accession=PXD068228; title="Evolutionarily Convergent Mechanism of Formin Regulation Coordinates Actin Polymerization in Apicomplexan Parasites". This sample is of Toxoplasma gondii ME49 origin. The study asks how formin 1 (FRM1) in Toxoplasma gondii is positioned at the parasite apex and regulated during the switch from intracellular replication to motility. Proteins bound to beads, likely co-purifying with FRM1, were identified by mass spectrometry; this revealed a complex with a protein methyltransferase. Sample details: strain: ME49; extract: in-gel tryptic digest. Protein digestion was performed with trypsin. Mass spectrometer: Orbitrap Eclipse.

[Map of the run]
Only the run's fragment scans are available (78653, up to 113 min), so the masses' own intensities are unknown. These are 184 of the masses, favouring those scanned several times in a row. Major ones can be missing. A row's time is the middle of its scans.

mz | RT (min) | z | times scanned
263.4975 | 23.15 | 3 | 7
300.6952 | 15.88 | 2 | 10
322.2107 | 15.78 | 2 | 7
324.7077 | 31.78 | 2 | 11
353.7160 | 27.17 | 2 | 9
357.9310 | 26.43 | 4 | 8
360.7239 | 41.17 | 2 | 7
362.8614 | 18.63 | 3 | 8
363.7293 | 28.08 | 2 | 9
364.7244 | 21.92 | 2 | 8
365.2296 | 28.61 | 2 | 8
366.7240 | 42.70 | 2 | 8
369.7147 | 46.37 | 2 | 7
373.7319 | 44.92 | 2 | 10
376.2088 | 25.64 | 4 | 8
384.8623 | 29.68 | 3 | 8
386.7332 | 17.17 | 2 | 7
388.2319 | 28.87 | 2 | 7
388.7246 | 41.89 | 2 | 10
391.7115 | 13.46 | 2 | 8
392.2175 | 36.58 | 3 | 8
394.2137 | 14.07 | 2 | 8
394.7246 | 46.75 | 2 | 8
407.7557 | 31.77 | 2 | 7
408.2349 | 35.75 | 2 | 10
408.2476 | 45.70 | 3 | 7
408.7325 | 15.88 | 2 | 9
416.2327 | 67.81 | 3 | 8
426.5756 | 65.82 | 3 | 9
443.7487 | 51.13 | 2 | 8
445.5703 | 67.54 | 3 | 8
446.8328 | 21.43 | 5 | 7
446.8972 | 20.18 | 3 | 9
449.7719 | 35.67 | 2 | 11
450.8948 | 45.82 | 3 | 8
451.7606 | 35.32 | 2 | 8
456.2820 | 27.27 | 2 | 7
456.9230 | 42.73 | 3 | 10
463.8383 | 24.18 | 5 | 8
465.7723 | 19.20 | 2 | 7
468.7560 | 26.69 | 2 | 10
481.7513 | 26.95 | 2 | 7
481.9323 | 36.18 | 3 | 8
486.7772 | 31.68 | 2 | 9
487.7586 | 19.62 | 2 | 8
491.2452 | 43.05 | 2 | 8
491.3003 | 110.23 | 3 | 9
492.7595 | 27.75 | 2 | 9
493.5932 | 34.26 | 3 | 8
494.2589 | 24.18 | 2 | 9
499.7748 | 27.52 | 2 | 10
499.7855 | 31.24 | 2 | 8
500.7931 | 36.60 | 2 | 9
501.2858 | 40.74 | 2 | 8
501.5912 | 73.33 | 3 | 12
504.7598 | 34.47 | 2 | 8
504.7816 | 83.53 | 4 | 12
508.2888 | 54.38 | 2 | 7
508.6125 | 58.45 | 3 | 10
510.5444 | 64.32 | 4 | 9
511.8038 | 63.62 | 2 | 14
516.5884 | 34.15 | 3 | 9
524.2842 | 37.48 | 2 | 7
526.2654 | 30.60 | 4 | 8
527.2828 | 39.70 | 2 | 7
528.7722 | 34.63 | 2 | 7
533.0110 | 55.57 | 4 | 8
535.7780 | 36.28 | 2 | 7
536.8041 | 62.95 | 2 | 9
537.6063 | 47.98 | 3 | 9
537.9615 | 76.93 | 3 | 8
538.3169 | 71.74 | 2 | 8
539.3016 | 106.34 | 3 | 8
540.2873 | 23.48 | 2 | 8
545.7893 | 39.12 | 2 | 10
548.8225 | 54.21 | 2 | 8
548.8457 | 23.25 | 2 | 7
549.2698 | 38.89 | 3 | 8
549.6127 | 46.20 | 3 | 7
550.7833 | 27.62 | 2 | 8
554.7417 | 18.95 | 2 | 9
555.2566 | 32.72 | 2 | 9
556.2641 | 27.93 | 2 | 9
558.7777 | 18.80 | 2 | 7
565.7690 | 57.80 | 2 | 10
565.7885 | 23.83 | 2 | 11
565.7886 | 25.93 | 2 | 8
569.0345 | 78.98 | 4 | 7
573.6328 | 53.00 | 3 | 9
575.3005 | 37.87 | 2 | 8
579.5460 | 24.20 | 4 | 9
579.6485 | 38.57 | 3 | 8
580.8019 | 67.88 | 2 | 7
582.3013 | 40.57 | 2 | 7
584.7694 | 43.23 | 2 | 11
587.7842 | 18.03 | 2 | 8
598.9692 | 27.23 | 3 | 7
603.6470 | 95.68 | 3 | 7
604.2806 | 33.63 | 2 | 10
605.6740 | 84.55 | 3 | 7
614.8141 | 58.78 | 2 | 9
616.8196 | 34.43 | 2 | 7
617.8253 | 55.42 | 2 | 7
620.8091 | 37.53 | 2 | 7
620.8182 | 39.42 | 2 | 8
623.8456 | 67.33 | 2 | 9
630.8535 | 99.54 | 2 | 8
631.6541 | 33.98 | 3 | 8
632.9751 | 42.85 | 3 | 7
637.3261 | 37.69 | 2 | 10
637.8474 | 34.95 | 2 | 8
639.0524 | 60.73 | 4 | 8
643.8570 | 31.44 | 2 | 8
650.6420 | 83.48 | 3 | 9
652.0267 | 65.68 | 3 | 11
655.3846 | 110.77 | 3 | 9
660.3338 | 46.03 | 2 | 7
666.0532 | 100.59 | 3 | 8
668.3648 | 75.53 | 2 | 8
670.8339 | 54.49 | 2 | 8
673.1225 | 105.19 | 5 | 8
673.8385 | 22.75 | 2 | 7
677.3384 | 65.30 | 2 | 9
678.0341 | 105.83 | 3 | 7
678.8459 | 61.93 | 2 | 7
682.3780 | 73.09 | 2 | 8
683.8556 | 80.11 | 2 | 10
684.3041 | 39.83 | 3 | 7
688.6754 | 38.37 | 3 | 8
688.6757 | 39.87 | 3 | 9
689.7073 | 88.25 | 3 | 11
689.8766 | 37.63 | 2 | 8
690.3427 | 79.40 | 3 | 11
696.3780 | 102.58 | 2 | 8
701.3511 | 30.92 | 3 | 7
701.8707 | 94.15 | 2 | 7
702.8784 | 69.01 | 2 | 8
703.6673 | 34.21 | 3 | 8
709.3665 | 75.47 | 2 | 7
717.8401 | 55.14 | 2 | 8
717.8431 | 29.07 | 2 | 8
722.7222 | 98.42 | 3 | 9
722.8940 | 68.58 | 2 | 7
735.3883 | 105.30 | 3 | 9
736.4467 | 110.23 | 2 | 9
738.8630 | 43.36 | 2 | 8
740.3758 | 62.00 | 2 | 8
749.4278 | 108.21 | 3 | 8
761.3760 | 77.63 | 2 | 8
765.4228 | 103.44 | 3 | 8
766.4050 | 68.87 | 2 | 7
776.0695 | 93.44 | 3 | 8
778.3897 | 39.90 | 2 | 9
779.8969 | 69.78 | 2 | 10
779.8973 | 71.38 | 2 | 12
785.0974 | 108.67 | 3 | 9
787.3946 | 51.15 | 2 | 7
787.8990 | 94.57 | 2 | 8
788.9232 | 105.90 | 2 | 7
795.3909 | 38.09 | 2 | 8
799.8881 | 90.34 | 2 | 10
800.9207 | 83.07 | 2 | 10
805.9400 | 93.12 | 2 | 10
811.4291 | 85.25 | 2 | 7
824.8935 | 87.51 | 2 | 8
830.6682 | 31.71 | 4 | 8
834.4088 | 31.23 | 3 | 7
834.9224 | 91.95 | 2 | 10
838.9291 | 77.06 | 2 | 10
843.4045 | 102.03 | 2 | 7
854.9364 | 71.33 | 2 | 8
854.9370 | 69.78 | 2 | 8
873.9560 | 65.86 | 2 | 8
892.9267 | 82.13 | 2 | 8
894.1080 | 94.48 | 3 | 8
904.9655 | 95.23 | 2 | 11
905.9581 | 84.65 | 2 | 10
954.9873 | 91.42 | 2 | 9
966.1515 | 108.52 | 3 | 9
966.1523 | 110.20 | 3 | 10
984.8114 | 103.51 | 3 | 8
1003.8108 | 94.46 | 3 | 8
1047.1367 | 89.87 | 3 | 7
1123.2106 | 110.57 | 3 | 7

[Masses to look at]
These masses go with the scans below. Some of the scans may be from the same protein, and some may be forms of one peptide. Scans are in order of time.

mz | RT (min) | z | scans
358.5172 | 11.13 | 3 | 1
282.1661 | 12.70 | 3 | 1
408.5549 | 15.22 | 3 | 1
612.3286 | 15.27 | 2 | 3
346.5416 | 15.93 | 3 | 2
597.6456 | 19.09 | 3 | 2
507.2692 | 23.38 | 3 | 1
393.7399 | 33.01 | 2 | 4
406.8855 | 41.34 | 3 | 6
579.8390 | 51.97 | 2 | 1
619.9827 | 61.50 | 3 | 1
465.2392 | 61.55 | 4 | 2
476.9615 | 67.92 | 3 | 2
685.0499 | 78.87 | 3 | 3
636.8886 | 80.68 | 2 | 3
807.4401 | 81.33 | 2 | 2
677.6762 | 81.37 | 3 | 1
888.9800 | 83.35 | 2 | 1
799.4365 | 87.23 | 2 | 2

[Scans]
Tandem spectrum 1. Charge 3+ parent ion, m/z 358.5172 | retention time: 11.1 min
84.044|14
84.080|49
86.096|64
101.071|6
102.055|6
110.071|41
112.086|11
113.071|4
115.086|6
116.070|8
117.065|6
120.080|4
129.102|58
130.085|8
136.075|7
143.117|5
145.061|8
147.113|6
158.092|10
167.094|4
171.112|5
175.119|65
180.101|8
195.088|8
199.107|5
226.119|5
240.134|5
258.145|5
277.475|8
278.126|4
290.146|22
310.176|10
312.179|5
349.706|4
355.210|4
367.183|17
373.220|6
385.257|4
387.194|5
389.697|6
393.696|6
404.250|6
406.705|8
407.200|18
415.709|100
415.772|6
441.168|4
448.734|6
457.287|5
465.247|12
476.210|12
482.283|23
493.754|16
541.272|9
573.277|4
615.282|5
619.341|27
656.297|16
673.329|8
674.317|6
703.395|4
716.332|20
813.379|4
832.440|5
Peaks accounted for:
y1 +R: 175.119
y2 +D: 290.146
y4 +GE: 476.210
y6 2+ +TR: 367.183
y7 2+ +P: 415.709
y7 3+: 277.475
y8 2+ +V: 465.247
y9 2+ +G: 493.754
b2 +SG: 145.061
y1-NH3: 158.092
y5-NH3: 615.282
y6-NH3: 716.332
y7-NH3: 813.379
y7-H2O 2+: 406.705
y7-NH3 2+: 407.200
b3-H2O: 226.119
a2: 117.065
int PTR: 355.210
int PTRGE: 541.272
int PTRGED: 656.297
imm(E-H2O): 84.044
imm(E): 102.055
imm(R-NH3): 112.086
Peptide call: SGVPTRGEDR (99%)

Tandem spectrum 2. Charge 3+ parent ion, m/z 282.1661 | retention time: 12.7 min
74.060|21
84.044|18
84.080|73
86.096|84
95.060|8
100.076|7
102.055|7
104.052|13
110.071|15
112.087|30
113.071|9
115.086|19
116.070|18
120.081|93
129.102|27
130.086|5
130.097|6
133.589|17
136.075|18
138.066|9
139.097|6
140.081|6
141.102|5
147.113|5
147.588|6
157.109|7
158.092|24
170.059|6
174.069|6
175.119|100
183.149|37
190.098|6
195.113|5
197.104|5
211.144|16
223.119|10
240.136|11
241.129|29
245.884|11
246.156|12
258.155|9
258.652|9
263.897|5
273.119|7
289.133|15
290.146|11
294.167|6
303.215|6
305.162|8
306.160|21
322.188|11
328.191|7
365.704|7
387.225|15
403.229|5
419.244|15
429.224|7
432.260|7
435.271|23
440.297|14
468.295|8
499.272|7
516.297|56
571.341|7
Peaks accounted for:
y1 +R: 175.119
y2 +M: 306.160
y3 +I: 419.244
y4 +P: 516.297
y4 2+: 258.652
y6 2+ +TR: 387.225
y1-H2O: 157.109
y1-NH3: 158.092
y2-NH3: 289.133
y4-NH3: 499.272
y5-NH3 2+: 328.191
int TRPI: 468.295
imm(T): 74.060
imm(L/I): 86.096
imm(M): 104.052
imm(R-NH3): 112.087
Peptide call: ATRPIMR (90%)

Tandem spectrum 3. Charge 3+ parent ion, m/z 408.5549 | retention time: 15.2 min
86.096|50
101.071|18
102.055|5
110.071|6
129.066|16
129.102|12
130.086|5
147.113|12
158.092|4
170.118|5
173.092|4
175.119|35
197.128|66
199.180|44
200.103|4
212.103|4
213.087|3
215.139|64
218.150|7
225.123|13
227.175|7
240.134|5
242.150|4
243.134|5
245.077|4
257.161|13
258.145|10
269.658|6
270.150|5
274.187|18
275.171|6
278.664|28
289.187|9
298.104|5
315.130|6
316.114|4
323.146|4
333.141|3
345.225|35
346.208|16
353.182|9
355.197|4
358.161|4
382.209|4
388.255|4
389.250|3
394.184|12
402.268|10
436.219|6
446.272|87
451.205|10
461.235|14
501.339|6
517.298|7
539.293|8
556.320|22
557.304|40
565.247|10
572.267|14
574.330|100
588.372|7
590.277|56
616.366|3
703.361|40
Peaks accounted for:
y1 +K: 147.113
y2 +A: 218.150
y3 +A: 289.187
y4 +L: 402.268
y5 +V: 501.339
y6 +S: 588.372
b4: 323.146
b5 +A: 394.184
b6 +G: 451.205
b7 +N: 565.247
y1-H2O: 129.102
y1-NH3: 130.086
imm(L/I): 86.096
imm(H): 110.071
Peptide call: HGAGAGNASVLAAK (90%)

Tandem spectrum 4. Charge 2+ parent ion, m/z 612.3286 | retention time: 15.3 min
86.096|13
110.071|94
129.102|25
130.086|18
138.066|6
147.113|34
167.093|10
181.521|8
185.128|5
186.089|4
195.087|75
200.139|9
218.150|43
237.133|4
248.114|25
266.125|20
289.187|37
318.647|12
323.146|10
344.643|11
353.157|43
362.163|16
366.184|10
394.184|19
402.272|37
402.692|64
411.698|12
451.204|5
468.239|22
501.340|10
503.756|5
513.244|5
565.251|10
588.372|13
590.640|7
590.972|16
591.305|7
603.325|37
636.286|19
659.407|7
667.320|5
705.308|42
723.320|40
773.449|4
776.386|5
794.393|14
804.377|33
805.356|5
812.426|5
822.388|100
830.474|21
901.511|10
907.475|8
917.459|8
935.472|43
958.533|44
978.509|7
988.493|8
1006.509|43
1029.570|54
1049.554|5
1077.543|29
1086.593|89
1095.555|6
The same neutral mass as scan 3, at another charge and at about the same time. The peaks in common include that scan's b6, b7, y1, y2, y3, y4, y5 and y6.
Peaks accounted for:
y1 +K: 147.113
y2 +A: 218.150
y3 +A: 289.187
y4 +L: 402.272
y5 +V: 501.340
y6 +S: 588.372
y7 +A: 659.407
y8 +N: 773.449
y9 +G: 830.474
y10 +A: 901.511
y11 +G: 958.533
y12 +A: 1029.570
y13 +G: 1086.593
b2 +HG: 195.087
b3 +A: 266.125
b4 +G: 323.146
b5 +A: 394.184
b6 +G: 451.204
b7 +N: 565.251
b8 +A: 636.286
b8 2+: 318.647
b9 +S: 723.320
b9 2+: 362.163
b10 +V: 822.388
b10 2+: 411.698
b11 +L: 935.472
b11 2+: 468.239
b12 +A: 1006.509
b12 2+: 503.756
b13 +A: 1077.543
y1-H2O: 129.102
y1-NH3: 130.086
y2-H2O: 200.139
b3-H2O: 248.114
b9-H2O: 705.308
b9-H2O 2+: 353.157
b10-H2O: 804.377
b10-NH3: 805.356
b10-H2O 2+: 402.692
b11-H2O: 917.459
b12-H2O: 988.493
a2: 167.093
a10: 794.393
a11: 907.475
a12: 978.509
a13: 1049.554
parent-H2O 2+: 603.325
int LA: 185.128
int NA: 186.089
imm(L/I): 86.096
imm(H): 110.071
Peptide call: HGAGAGNASVLAAK (99%)

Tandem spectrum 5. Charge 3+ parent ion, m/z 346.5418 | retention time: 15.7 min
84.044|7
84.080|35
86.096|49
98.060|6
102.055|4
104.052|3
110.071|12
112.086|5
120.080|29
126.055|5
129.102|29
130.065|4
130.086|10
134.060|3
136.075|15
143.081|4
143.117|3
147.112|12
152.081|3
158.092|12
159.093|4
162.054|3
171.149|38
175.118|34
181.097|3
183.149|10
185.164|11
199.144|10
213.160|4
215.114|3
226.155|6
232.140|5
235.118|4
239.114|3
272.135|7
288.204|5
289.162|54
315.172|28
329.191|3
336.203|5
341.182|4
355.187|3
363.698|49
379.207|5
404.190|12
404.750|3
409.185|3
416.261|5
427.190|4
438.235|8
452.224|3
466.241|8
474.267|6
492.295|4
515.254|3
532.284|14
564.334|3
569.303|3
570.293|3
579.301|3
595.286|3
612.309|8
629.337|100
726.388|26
Peaks accounted for:
y1 +R: 175.118
y2 +N: 289.162
y3 +D: 404.190
y4 +K: 532.284
y5 +P: 629.337
y5 2+: 315.172
y6 +P: 726.388
y6 2+: 363.698
b2 +VV: 199.144
y1-NH3: 158.092
y2-NH3: 272.135
y4-NH3: 515.254
y5-NH3: 612.309
y6-NH3 2+: 355.187
a2: 171.149
int VL-CO: 185.164
int VL: 213.160
int PK: 226.155
int PKD: 341.182
int PPKD: 438.235
imm(K-NH3): 84.080
imm(L/I): 86.096
imm(R-NH3): 112.086
Peptide call: VVLPPKDNR (99%)

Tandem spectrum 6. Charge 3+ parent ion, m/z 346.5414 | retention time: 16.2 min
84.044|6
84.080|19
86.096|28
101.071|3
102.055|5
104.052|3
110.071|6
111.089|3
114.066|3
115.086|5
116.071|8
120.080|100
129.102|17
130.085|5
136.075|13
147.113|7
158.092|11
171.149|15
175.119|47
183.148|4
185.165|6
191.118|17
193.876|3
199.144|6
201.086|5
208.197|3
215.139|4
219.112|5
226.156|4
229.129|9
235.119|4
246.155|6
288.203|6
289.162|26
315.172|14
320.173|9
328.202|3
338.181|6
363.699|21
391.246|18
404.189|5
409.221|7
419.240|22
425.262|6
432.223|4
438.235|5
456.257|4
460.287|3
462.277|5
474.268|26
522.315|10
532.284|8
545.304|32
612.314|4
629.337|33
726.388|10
The same precursor as scan 5. The peaks in common include that scan's y1, y2, y3, y4, y5, y5 2+, y6 and y6 2+.
Peaks accounted for:
y1 +R: 175.119
y2 +N: 289.162
y3 +D: 404.189
y4 +K: 532.284
y5 +P: 629.337
y5 2+: 315.172
y6 +P: 726.388
y6 2+: 363.699
b2 +VV: 199.144
y1-NH3: 158.092
y5-NH3: 612.314
a2: 171.149
int PPKD: 438.235
imm(K-NH3): 84.080
imm(L/I): 86.096
Peptide call: VVLPPKDNR (99%)

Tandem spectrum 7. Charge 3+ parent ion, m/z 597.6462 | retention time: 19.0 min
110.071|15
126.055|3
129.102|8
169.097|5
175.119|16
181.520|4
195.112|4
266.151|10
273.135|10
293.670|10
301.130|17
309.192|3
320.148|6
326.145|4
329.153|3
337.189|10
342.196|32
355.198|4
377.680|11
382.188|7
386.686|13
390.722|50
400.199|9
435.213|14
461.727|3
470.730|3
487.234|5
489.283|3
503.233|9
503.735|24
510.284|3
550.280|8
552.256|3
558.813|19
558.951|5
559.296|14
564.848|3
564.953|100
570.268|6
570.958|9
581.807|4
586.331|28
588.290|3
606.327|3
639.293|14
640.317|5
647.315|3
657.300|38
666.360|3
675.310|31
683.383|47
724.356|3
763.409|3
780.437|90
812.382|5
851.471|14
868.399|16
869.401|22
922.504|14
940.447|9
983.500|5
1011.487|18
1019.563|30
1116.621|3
Peaks accounted for:
y1 +R: 175.119
y4 +AKD: 489.283
y5 +P: 586.331
y5 2+: 293.670
y6 +P: 683.383
y6 2+: 342.196
y7 +P: 780.437
y7 2+: 390.722
y8 +A: 851.471
y9 +A: 922.504
y10 +P: 1019.563
y10 2+: 510.284
y11 +P: 1116.621
y11 2+: 558.813
b2 +HY: 301.130
b3 +V: 400.199
b4 +S: 487.234
b6 +TS: 675.310
b7 2+ +P: 386.686
b8 2+ +P: 435.213
b9 +A: 940.447
b9 2+: 470.730
b10 +A: 1011.487
y6-NH3: 666.360
y7-NH3: 763.409
b3-H2O: 382.188
b5-H2O: 570.268
b6-H2O: 657.300
b6-H2O 2+: 329.153
b7-H2O 2+: 377.680
b9-H2O 2+: 461.727
a2: 273.135
a6: 647.315
a10: 983.500
int PA: 169.097
int PP: 195.112
int PPA: 266.151
int PPAA: 337.189
int PPPAKD: 606.327
imm(H): 110.071
Peptide call: HYVSTSPPAAPPPAKDR (99%)

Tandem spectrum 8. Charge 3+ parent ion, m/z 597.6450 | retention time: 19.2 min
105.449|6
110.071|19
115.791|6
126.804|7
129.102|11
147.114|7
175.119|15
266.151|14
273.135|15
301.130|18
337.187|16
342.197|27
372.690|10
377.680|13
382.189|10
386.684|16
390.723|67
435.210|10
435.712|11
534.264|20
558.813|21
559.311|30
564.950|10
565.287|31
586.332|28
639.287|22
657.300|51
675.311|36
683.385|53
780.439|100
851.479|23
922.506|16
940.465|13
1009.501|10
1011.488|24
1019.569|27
Same precursor as scan 7 and at about the same time. Shared peaks include that scan's y6, y6 2+, y7, y7 2+, y8, y9, y10 and y11 2+.
Peaks accounted for:
y1 +R: 175.119
y5: 586.332
y6 +P: 683.385
y6 2+: 342.197
y7 +P: 780.439
y7 2+: 390.723
y8 +A: 851.479
y9 +A: 922.506
y10 +P: 1019.569
y11 2+ +P: 558.813
b2 +HY: 301.130
b6: 675.311
b7 2+ +P: 386.684
b8 2+ +P: 435.210
b9 +A: 940.465
b10 +A: 1011.488
b3-H2O: 382.189
b6-H2O: 657.300
b7-H2O 2+: 377.680
a2: 273.135
int PPA: 266.151
int PPAA: 337.187
imm(H): 110.071
b8 2+ isotope: 435.712
Peptide call: HYVSTSPPAAPPPAKDR (99%)

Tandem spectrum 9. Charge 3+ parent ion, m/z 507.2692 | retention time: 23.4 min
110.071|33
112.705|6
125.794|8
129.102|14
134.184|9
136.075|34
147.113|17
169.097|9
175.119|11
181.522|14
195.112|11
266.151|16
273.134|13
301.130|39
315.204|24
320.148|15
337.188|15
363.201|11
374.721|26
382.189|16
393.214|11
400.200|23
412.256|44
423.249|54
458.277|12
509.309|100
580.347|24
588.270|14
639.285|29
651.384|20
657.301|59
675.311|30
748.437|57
Relative to scan 8, the neutral mass is about 271.13 Da lighter. Shared peaks include that scan's b2 and b6. Moved by the same mass: that scan's y5 to 315.204 (y3 here), y6 to 412.256 (y4 here), y7 to 509.309 (y5 here), y8 to 580.347 (y6 here), y9 to 651.384 (y7 here).
Peaks accounted for:
y1 +K: 147.113
y3 +PA: 315.204
y4 +P: 412.256
y5 +P: 509.309
y6 +A: 580.347
y7 +A: 651.384
y8 +P: 748.437
y8 2+: 374.721
y9 2+ +P: 423.249
b2 +HY: 301.130
b3 +V: 400.200
b6 +STS: 675.311
y1-H2O: 129.102
b3-H2O: 382.189
b6-H2O: 657.301
a2: 273.134
int PA: 169.097
int PP: 195.112
int PPA: 266.151
int PPAA: 337.188
int APPP: 363.201
imm(H): 110.071
imm(Y): 136.075
Peptide call: HYVSTSPPAAPPPAK (99%)

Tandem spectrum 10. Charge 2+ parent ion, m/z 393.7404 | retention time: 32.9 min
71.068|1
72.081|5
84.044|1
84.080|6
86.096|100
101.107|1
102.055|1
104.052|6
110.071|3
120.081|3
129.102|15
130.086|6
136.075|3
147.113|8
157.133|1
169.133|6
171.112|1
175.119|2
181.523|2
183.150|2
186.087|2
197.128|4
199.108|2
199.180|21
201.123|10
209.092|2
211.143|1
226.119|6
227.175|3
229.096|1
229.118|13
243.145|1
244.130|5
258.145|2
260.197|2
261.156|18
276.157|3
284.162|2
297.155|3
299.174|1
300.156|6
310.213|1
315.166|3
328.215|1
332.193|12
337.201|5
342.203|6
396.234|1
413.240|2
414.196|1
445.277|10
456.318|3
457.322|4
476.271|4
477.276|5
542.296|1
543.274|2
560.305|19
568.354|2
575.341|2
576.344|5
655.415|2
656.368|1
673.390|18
Peaks accounted for:
y1 +K: 147.113
y2 +N: 261.156
y3 +A: 332.193
y4 +L: 445.277
y5 +D: 560.305
y6 +L: 673.390
y6 2+: 337.201
b2 +IL: 227.175
b3 +D: 342.203
y1-H2O: 129.102
y1-NH3: 130.086
y2-H2O: 243.145
y2-NH3: 244.130
y3-NH3: 315.166
y5-H2O: 542.296
y5-NH3: 543.274
y6-NH3: 656.368
a2: 199.180
int AN: 186.087
int LD-CO: 201.123
int LD: 229.118
int LAN: 299.174
int DLA: 300.156
int LDLA: 413.240
int DLAN: 414.196
imm(K-NH3): 84.080
imm(L/I): 86.096
imm(K): 101.107
Peptide call: ILDLANK (99%)

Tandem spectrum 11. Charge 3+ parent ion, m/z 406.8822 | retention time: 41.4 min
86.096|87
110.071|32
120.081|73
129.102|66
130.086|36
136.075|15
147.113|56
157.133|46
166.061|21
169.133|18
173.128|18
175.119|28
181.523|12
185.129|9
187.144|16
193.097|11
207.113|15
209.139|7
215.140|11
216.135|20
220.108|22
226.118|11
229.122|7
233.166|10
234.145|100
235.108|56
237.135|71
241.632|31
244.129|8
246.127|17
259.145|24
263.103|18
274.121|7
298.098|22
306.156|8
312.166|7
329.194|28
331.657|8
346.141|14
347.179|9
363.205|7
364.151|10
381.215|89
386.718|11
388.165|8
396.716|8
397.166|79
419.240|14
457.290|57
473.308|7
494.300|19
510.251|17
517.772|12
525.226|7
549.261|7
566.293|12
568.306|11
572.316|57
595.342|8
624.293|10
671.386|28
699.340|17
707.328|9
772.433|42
Peaks accounted for:
y1 +K: 147.113
y2 +S: 234.145
y3 +F: 381.215
y4 +L: 494.300
y5 +T: 595.342
b2 +VH: 237.135
b3 +C(+57.02): 397.166
b4 +L: 510.251
b5 +N: 624.293
y1-H2O: 129.102
y1-NH3: 130.086
y2-H2O: 216.135
y3-H2O: 363.205
b6-H2O: 707.328
a2: 209.139
int TL-CO: 187.144
int FS-CO: 207.113
int TL: 215.140
int FS: 235.108
int C(+57.02)L-CO: 246.127
int C(+57.02)L: 274.121
int HC(+57.02): 298.098
int C(+57.02)LN: 388.165
int HC(+57.02)LN: 525.226
imm(L/I): 86.096
imm(H): 110.071
imm(F): 120.081
Peptide call: VHC(+57.02)LNTLFSK (99%)
Further peaks fit a co-eluting peptide: ALDFTVDKPGR (3+, m/z 406.89): y1 175.119, b2 185.129, y3 329.194, y4 457.290, y5 572.316, y6 671.386, y7 772.433

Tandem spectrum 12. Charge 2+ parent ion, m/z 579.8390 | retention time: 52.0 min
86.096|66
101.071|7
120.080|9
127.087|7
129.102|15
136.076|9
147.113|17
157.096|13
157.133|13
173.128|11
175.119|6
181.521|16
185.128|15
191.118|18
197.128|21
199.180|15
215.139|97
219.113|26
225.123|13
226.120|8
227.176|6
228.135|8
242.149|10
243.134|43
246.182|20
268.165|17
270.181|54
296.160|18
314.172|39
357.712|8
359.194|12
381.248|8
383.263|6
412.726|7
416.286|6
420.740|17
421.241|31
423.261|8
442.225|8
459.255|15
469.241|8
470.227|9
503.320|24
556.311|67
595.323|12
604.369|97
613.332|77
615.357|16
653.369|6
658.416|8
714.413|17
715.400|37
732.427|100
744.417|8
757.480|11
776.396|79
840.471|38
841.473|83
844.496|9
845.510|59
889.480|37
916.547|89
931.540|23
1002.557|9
Peaks accounted for:
y1 +K: 147.113
y2 +V: 246.182
y4 +AV: 416.286
y5 +S: 503.320
y6 +T: 604.369
y7 +Q: 732.427
y8 +L: 845.510
y8 2+: 423.261
y9 +A: 916.547
b2 +EL: 243.134
b3 +A: 314.172
y1-H2O: 129.102
y7-H2O: 714.413
y7-NH3: 715.400
y7-H2O 2+: 357.712
b2-H2O: 225.123
b3-H2O: 296.160
a2: 215.139
int LA-CO: 157.133
int LA: 185.128
int LQ: 242.149
int AVV: 270.181
int TSAV: 359.194
imm(L/I): 86.096
imm(Q): 101.071
Peptide call: ELALQTSAVVK (99%)

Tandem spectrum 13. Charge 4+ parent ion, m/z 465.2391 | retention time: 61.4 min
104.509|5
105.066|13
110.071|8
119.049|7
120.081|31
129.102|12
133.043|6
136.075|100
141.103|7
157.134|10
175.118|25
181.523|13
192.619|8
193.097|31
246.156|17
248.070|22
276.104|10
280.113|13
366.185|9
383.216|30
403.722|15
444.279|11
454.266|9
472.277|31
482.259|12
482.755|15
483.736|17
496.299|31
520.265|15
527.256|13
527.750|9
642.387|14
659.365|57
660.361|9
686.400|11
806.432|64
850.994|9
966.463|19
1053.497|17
Peaks accounted for:
y1 +R: 175.118
y2 +A: 246.156
y3 +H: 383.216
y4 +I: 496.299
y5 +Y: 659.365
y6 +F: 806.432
y6 2+: 403.722
y7 +C(+57.02): 966.463
y7 2+: 483.736
y8 +S: 1053.497
y8 2+: 527.256
b4: 472.277
b6 +LG: 642.387
y3-NH3: 366.185
b4-H2O: 454.266
a4: 444.279
int SC(+57.02): 248.070
imm(H): 110.071
imm(F): 120.081
imm(C(cam)): 133.043
imm(Y): 136.075
Peptide call: KITELGYSC(+57.02)FYIHAR (99%)

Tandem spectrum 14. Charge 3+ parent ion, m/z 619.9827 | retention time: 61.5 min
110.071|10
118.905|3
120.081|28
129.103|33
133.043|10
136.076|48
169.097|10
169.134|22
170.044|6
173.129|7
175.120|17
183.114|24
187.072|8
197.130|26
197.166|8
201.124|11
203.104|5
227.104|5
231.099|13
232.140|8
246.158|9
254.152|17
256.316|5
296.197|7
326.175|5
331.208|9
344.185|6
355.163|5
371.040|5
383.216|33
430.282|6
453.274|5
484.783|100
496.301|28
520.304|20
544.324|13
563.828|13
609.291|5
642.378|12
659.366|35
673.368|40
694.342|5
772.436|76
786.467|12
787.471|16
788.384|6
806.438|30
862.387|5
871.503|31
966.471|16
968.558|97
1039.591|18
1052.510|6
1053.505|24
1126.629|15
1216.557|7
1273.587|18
The same neutral mass as scan 13, at another charge and at about the same time. Recurring here: scan 13's y1, y2, y3, y4, y5, y6, y7 and y8.
Peaks accounted for:
y1 +R: 175.120
y2 +A: 246.158
y3 +H: 383.216
y4 +I: 496.301
y5 +Y: 659.366
y6 +F: 806.438
y7 +C(+57.02): 966.471
y8 +S: 1053.505
y9 +Y: 1216.557
y10 +G: 1273.587
b6: 642.378
b9 +YSC(+57.02): 1052.510
int ITE-H2O: 326.175
int ITE: 344.185
imm(H): 110.071
imm(F): 120.081
imm(C(cam)): 133.043
imm(Y): 136.076
Peptide call: KITELGYSC(+57.02)FYIHAR (99%)
Further peaks fit a co-eluting peptide: LSAPVVENVVGR (2+, m/z 620.36): b2 201.124, y2 232.140, y3 331.208, y4 430.282, y5 544.324, y6 673.368, y7 772.436, y8 871.503, y9 968.558, y10 1039.591, y11 1126.629

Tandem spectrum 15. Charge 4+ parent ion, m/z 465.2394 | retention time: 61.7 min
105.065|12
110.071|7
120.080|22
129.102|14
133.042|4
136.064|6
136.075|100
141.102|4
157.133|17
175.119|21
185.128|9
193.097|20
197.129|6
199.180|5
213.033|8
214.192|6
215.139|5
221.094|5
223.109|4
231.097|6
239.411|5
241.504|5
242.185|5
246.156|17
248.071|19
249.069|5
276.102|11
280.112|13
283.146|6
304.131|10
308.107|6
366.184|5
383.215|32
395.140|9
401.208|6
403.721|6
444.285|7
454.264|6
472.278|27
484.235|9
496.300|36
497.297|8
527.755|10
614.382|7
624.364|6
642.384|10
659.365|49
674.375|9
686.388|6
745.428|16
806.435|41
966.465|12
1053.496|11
Same precursor as scan 13 and at about the same time. Shared peaks include scan 13's y2, y3, y4, y5, y6, y6 2+, y7 and y8.
Peaks accounted for:
y1 +R: 175.119
y2 +A: 246.156
y3 +H: 383.215
y4 +I: 496.300
y5 +Y: 659.365
y6 +F: 806.435
y6 2+: 403.721
y7 +C(+57.02): 966.465
y8 +S: 1053.496
b2 +KI: 242.185
b4 +TE: 472.278
b6 +LG: 642.384
b4-H2O: 454.264
a2: 214.192
a4: 444.285
int GY-CO: 193.097
int IT-H2O: 197.129
int IT: 215.139
int GY: 221.094
int TE: 231.097
int SC(+57.02): 248.071
int C(+57.02)F-CO: 280.112
int C(+57.02)F: 308.107
int SC(+57.02)F: 395.140
imm(H): 110.071
imm(F): 120.080
imm(C(cam)): 133.042
imm(Y): 136.075
Peptide call: KITELGYSC(+57.02)FYIHAR (99%)

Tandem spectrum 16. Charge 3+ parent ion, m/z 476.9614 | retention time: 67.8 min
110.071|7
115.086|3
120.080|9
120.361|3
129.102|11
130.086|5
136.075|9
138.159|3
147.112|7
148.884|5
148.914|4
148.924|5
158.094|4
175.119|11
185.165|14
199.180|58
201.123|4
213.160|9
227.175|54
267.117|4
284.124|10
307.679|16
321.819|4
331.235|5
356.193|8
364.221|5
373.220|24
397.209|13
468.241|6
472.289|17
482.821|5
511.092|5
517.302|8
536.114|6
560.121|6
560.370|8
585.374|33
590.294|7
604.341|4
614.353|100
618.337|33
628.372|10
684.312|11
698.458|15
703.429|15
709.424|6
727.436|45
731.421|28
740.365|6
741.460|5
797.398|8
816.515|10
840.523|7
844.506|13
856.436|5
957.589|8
Peaks accounted for:
y1 +R: 175.119
y3 +PT: 373.220
y4 +V: 472.289
y5 +L: 585.374
y6 +I: 698.458
b5: 618.337
b6 +L: 731.421
b7 +I: 844.506
b8 +L: 957.589
y1-NH3: 158.094
y3-NH3: 356.193
y11-NH3 2+: 628.372
a6: 703.429
a7: 816.515
imm(Y): 136.075
Peptide call: RYIQGLILVPTR (99%)

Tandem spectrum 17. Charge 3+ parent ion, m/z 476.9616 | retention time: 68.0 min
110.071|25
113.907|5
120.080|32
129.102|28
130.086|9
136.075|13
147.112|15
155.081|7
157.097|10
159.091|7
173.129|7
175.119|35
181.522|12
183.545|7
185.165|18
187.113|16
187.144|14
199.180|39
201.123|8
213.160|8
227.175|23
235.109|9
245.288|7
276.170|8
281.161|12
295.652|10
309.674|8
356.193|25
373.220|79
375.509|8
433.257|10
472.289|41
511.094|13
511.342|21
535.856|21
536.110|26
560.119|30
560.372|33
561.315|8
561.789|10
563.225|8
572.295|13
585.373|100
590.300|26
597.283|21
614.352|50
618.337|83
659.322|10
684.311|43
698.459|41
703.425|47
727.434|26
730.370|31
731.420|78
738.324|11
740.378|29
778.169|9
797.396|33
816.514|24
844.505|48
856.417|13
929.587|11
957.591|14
The same precursor as scan 16 and at about the same time. Shared peaks include scan 16's b6, b7, b8, y1, y3, y4, y5 and y6.
Peaks accounted for:
y1 +R: 175.119
y2 +T: 276.170
y3 +P: 373.220
y3 2+: 187.113
y4 +V: 472.289
y5 +L: 585.373
y6 +I: 698.459
b3 +RYI: 433.257
b4 +Q: 561.315
b4 2+: 281.161
b5 +G: 618.337
b5 2+: 309.674
b6 +L: 731.420
b7 +I: 844.505
b8 +L: 957.591
y3-NH3: 356.193
a6: 703.425
a7: 816.514
int LV-CO: 185.165
int LI-CO: 199.180
int LV: 213.160
int LI: 227.175
imm(Y): 136.075
Peptide call: RYIQGLILVPTR (99%)

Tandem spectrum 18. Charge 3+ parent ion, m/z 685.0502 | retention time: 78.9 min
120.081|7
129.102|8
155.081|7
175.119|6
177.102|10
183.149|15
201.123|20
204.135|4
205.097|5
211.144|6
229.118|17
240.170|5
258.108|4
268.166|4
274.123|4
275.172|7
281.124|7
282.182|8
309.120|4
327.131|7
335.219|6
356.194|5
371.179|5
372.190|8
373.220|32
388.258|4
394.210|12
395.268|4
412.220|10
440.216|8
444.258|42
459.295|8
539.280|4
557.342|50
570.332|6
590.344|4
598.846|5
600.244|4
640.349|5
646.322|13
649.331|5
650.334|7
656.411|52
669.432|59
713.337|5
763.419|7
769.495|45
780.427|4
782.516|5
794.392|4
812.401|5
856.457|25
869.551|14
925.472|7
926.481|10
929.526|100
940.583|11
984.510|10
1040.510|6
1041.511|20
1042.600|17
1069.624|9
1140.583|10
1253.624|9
Peaks accounted for:
y2 +GK: 204.135
y3 +A: 275.172
y4 +L: 388.258
y5 +A: 459.295
y7 +PI: 669.432
y7 2+: 335.219
y8 +I: 782.516
y9 +S: 869.551
y10 +A: 940.583
y11 +E: 1069.624
b2 +GF: 205.097
b6: 646.322
b7 2+ +P: 372.190
b8 +I: 856.457
b9 +Q: 984.510
y1-H2O: 129.102
y12-H2O 2+: 590.344
b12-H2O: 1253.624
a2: 177.102
int PIA: 282.182
int IPIA: 395.268
int PIQEA: 539.280
imm(F): 120.081
Peptide call: GFEKPSPIQEASIPIALAGK (99%)

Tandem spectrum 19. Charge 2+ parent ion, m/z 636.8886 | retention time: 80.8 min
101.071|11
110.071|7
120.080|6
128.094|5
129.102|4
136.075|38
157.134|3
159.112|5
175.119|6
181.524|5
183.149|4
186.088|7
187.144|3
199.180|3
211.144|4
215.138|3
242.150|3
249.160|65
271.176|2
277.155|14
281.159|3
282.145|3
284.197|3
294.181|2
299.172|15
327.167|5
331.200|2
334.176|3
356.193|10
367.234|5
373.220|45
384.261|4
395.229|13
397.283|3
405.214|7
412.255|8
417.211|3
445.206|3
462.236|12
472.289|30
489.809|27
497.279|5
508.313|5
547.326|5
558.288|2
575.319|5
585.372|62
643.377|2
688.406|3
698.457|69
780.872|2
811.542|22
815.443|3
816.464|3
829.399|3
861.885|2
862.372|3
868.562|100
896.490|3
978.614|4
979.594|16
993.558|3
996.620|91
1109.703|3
Against scan 16, this peptide measures about 156.10 Da lighter. The peaks in common include that scan's y1, y3, y4, y5 and y6. Moved by the same mass: scan 16's b5 to 462.236 (b4 here), b6 to 575.319 (b5 here), b7 to 688.406 (b6 here).
Peaks accounted for:
y1 +R: 175.119
y3 +PT: 373.220
y4 +V: 472.289
y5 +L: 585.372
y6 +I: 698.457
y7 +L: 811.542
y8 +G: 868.562
y9 +Q: 996.620
y10 +I: 1109.703
b2 +YI: 277.155
b3 +Q: 405.214
b4 +G: 462.236
b5 +L: 575.319
b6 +I: 688.406
y3-NH3: 356.193
y9-H2O: 978.614
y9-H2O 2+: 489.809
b4-NH3: 445.206
b5-NH3: 558.288
b9-H2O: 979.594
a2: 249.160
a5: 547.326
int QG: 186.088
int IQ: 242.150
int GLI: 284.197
int IQG: 299.172
int GLIL: 397.283
int IQGL: 412.255
imm(Q): 101.071
imm(Y): 136.075
Peptide call: YIQGLILVPTR (99%)

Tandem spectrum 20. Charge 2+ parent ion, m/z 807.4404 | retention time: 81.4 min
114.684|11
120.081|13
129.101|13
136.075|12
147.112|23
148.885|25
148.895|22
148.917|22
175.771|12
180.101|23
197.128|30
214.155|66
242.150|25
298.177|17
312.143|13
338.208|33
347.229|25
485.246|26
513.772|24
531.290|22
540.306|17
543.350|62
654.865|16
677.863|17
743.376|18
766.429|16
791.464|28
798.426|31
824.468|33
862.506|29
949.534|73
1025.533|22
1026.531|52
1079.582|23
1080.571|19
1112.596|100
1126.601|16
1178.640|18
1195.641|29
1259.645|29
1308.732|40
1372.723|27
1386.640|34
Peaks accounted for:
y1 +K: 147.112
y3 +TV: 347.229
y5 +PV: 543.350
y7 +TF: 791.464
y8 +A: 862.506
y9 +S: 949.534
y10 +Y: 1112.596
y11 +M(+15.99): 1259.645
y12 +L: 1372.723
b2 +QI: 242.150
y1-H2O: 129.101
y11-CH4SO: 1195.641
y12-H2O 2+: 677.863
b3-NH3: 338.208
b4-NH3: 485.246
a2: 214.155
parent-H2O 2+: 798.426
int PV: 197.128
int PVT: 298.177
imm(F): 120.081
imm(Y): 136.075
Peptide call: QILM(+15.99)YSATFPVTVK (90%)

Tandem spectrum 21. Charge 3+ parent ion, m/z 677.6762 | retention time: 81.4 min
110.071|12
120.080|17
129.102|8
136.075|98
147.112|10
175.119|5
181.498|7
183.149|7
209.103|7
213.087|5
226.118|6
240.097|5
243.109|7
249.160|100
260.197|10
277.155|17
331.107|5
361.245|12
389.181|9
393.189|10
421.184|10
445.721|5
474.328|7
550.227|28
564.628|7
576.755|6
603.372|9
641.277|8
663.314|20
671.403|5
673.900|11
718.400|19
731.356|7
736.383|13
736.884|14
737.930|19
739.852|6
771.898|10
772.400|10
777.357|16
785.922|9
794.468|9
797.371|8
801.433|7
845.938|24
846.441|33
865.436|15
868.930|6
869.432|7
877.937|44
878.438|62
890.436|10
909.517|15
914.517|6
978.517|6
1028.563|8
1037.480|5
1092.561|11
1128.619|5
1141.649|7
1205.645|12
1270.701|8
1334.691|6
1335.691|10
Peaks accounted for:
y1 +K: 147.112
y2 +L: 260.197
y3 +T: 361.245
y4 +L: 474.328
y5 +E: 603.372
y6 +D: 718.400
y7 +M(+15.99): 865.436
y8 +L: 978.517
y9 +N: 1092.561
y10 +I: 1205.645
y11 +E: 1334.691
y12 2+ +H: 736.383
y13 2+ +A: 771.898
y15 2+ +PD: 877.937
b2 +YL: 277.155
y1-H2O: 129.102
y7-CH4SO: 801.433
y8-CH4SO: 914.517
y9-CH4SO: 1028.563
y10-CH4SO: 1141.649
y15-CH4SO 2+: 845.938
y15-H2O 2+: 868.930
y15-NH3 2+: 869.432
a2: 249.160
int AH: 209.103
int PD: 213.087
int PDAH: 421.184
int PDAHE: 550.227
int PDAHEI: 663.314
imm(H): 110.071
imm(Y): 136.075
y12 2+ isotope: 736.884
y13 2+ isotope: 772.400
y15-CH4SO 2+ isotope: 846.441
y15 2+ isotope: 878.438
y11 isotope: 1335.691
Peptide call: YLPDAHEINLM(+15.99)DELTLK (99%)

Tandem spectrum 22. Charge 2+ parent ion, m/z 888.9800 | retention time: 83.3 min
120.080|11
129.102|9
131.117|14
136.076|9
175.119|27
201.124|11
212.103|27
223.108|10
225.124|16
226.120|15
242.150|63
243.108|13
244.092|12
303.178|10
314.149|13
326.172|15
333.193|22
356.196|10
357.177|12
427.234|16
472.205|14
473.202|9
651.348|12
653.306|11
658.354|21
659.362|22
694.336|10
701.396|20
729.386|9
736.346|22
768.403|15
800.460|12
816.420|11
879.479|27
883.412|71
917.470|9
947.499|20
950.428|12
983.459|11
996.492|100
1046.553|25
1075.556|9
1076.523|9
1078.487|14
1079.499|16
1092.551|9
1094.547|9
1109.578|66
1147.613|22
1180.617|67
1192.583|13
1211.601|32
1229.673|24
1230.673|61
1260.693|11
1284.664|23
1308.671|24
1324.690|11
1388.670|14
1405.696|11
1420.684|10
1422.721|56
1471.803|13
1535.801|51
Peaks accounted for:
y1 +R: 175.119
y6: 736.346
y7 +F: 883.412
y8 +I: 996.492
y9 +I: 1109.578
y10 +A: 1180.617
y11 +Q: 1308.671
y12 +N: 1422.721
y13 +I: 1535.801
y13 2+: 768.403
b2 +LQ: 242.150
y9-NH3: 1092.551
y12-NH3: 1405.696
b2-NH3: 225.124
b6-NH3: 651.348
int VT: 201.124
int NQ: 243.108
int NQA: 314.149
int QIN: 356.196
imm(F): 120.080
Peptide call: LQINQAIIFC(+57.02)NSVTR (99%)
Further peaks fit a co-eluting peptide: AVAPNLTYM(+15.99)VGEVIGAR (2+, m/z 888.97): y3 303.178, y7 701.396, y8 800.460, y9 947.499, y12 1324.690

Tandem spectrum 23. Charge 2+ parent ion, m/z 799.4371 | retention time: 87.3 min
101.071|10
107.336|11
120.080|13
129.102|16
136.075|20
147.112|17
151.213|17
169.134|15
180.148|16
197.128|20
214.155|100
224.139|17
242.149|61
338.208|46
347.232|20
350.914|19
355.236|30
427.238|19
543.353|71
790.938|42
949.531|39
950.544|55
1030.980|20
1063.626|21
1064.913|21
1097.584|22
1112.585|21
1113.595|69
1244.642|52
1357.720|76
Relative to scan 20, this peptide measures about 16.01 Da lighter. Recurring here: scan 20's b2, y1, y3, y5, y9 and y10.
Peaks accounted for:
y1 +K: 147.112
y3 +TV: 347.232
y5 +PV: 543.353
y9: 949.531
y10 +Y: 1112.585
b2 +QI: 242.149
b3 +L: 355.236
y1-H2O: 129.102
b2-H2O: 224.139
b3-NH3: 338.208
a1: 101.071
a2: 214.155
parent-NH3 2+: 790.938
int PV-CO: 169.134
int PV: 197.128
imm(F): 120.080
imm(Y): 136.075
Peptide call: QILMYSATFPVTVK (99%)

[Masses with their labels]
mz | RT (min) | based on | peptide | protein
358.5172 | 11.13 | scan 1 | SGVPTRGEDR | Ribosomal L1p/L10e family protein (A0A7J6JZQ0)
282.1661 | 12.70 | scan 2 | ATRPIMR | Ribosomal L1p/L10e family protein (A0A7J6JZQ0)
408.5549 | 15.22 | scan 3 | HGAGAGNASVLAAK | Ribosomal L1p/L10e family protein (A0A7J6JZQ0)
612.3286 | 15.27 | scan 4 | HGAGAGNASVLAAK | Ribosomal L1p/L10e family protein (A0A7J6JZQ0)
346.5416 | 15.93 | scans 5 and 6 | VVLPPKDNR | DDX6
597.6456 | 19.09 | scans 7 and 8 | HYVSTSPPAAPPPAKDR | Ribosomal L1p/L10e family protein (A0A7J6JZQ0)
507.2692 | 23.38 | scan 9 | HYVSTSPPAAPPPAK | Ribosomal L1p/L10e family protein (A0A7J6JZQ0)
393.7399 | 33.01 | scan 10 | ILDLANK | DDX6
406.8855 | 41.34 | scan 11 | VHC(+57.02)LNTLFSK | DDX6
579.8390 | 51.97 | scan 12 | ELALQTSAVVK | DDX6
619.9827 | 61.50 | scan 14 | KITELGYSC(+57.02)FYIHAR | DDX6
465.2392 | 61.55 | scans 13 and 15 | KITELGYSC(+57.02)FYIHAR | DDX6
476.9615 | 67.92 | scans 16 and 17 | RYIQGLILVPTR | DDX6
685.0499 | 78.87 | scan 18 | GFEKPSPIQEASIPIALAGK | DDX6
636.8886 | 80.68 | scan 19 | YIQGLILVPTR | DDX6
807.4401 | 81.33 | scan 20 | QILM(+15.99)YSATFPVTVK | DDX6
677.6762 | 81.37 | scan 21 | YLPDAHEINLM(+15.99)DELTLK | DDX6
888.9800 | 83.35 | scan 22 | LQINQAIIFC(+57.02)NSVTR | DDX6
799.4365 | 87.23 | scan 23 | QILMYSATFPVTVK | DDX6

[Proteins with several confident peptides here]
- Scans 1, 2, 3, 4, 7, 8 and 9: 5 peptides of Ribosomal L1p/L10e family protein (TGRH88_053730, A0A7J6JZQ0). These scans cover residues 355-371, 381-404 and 432-438 of its 469 residues.
- Scans 5, 6, 10, 11, 12, 13, 14, 15, 16, 17, 18, 19, 20, 21, 22 and 23: 11 peptides of RNA helicase (DDX6, A0A125YUU4). These scans cover residues 82-90, 121-140, 169-191, 231-237, 277-290, 296-312, 327-351 and 358-372 of its 475 residues.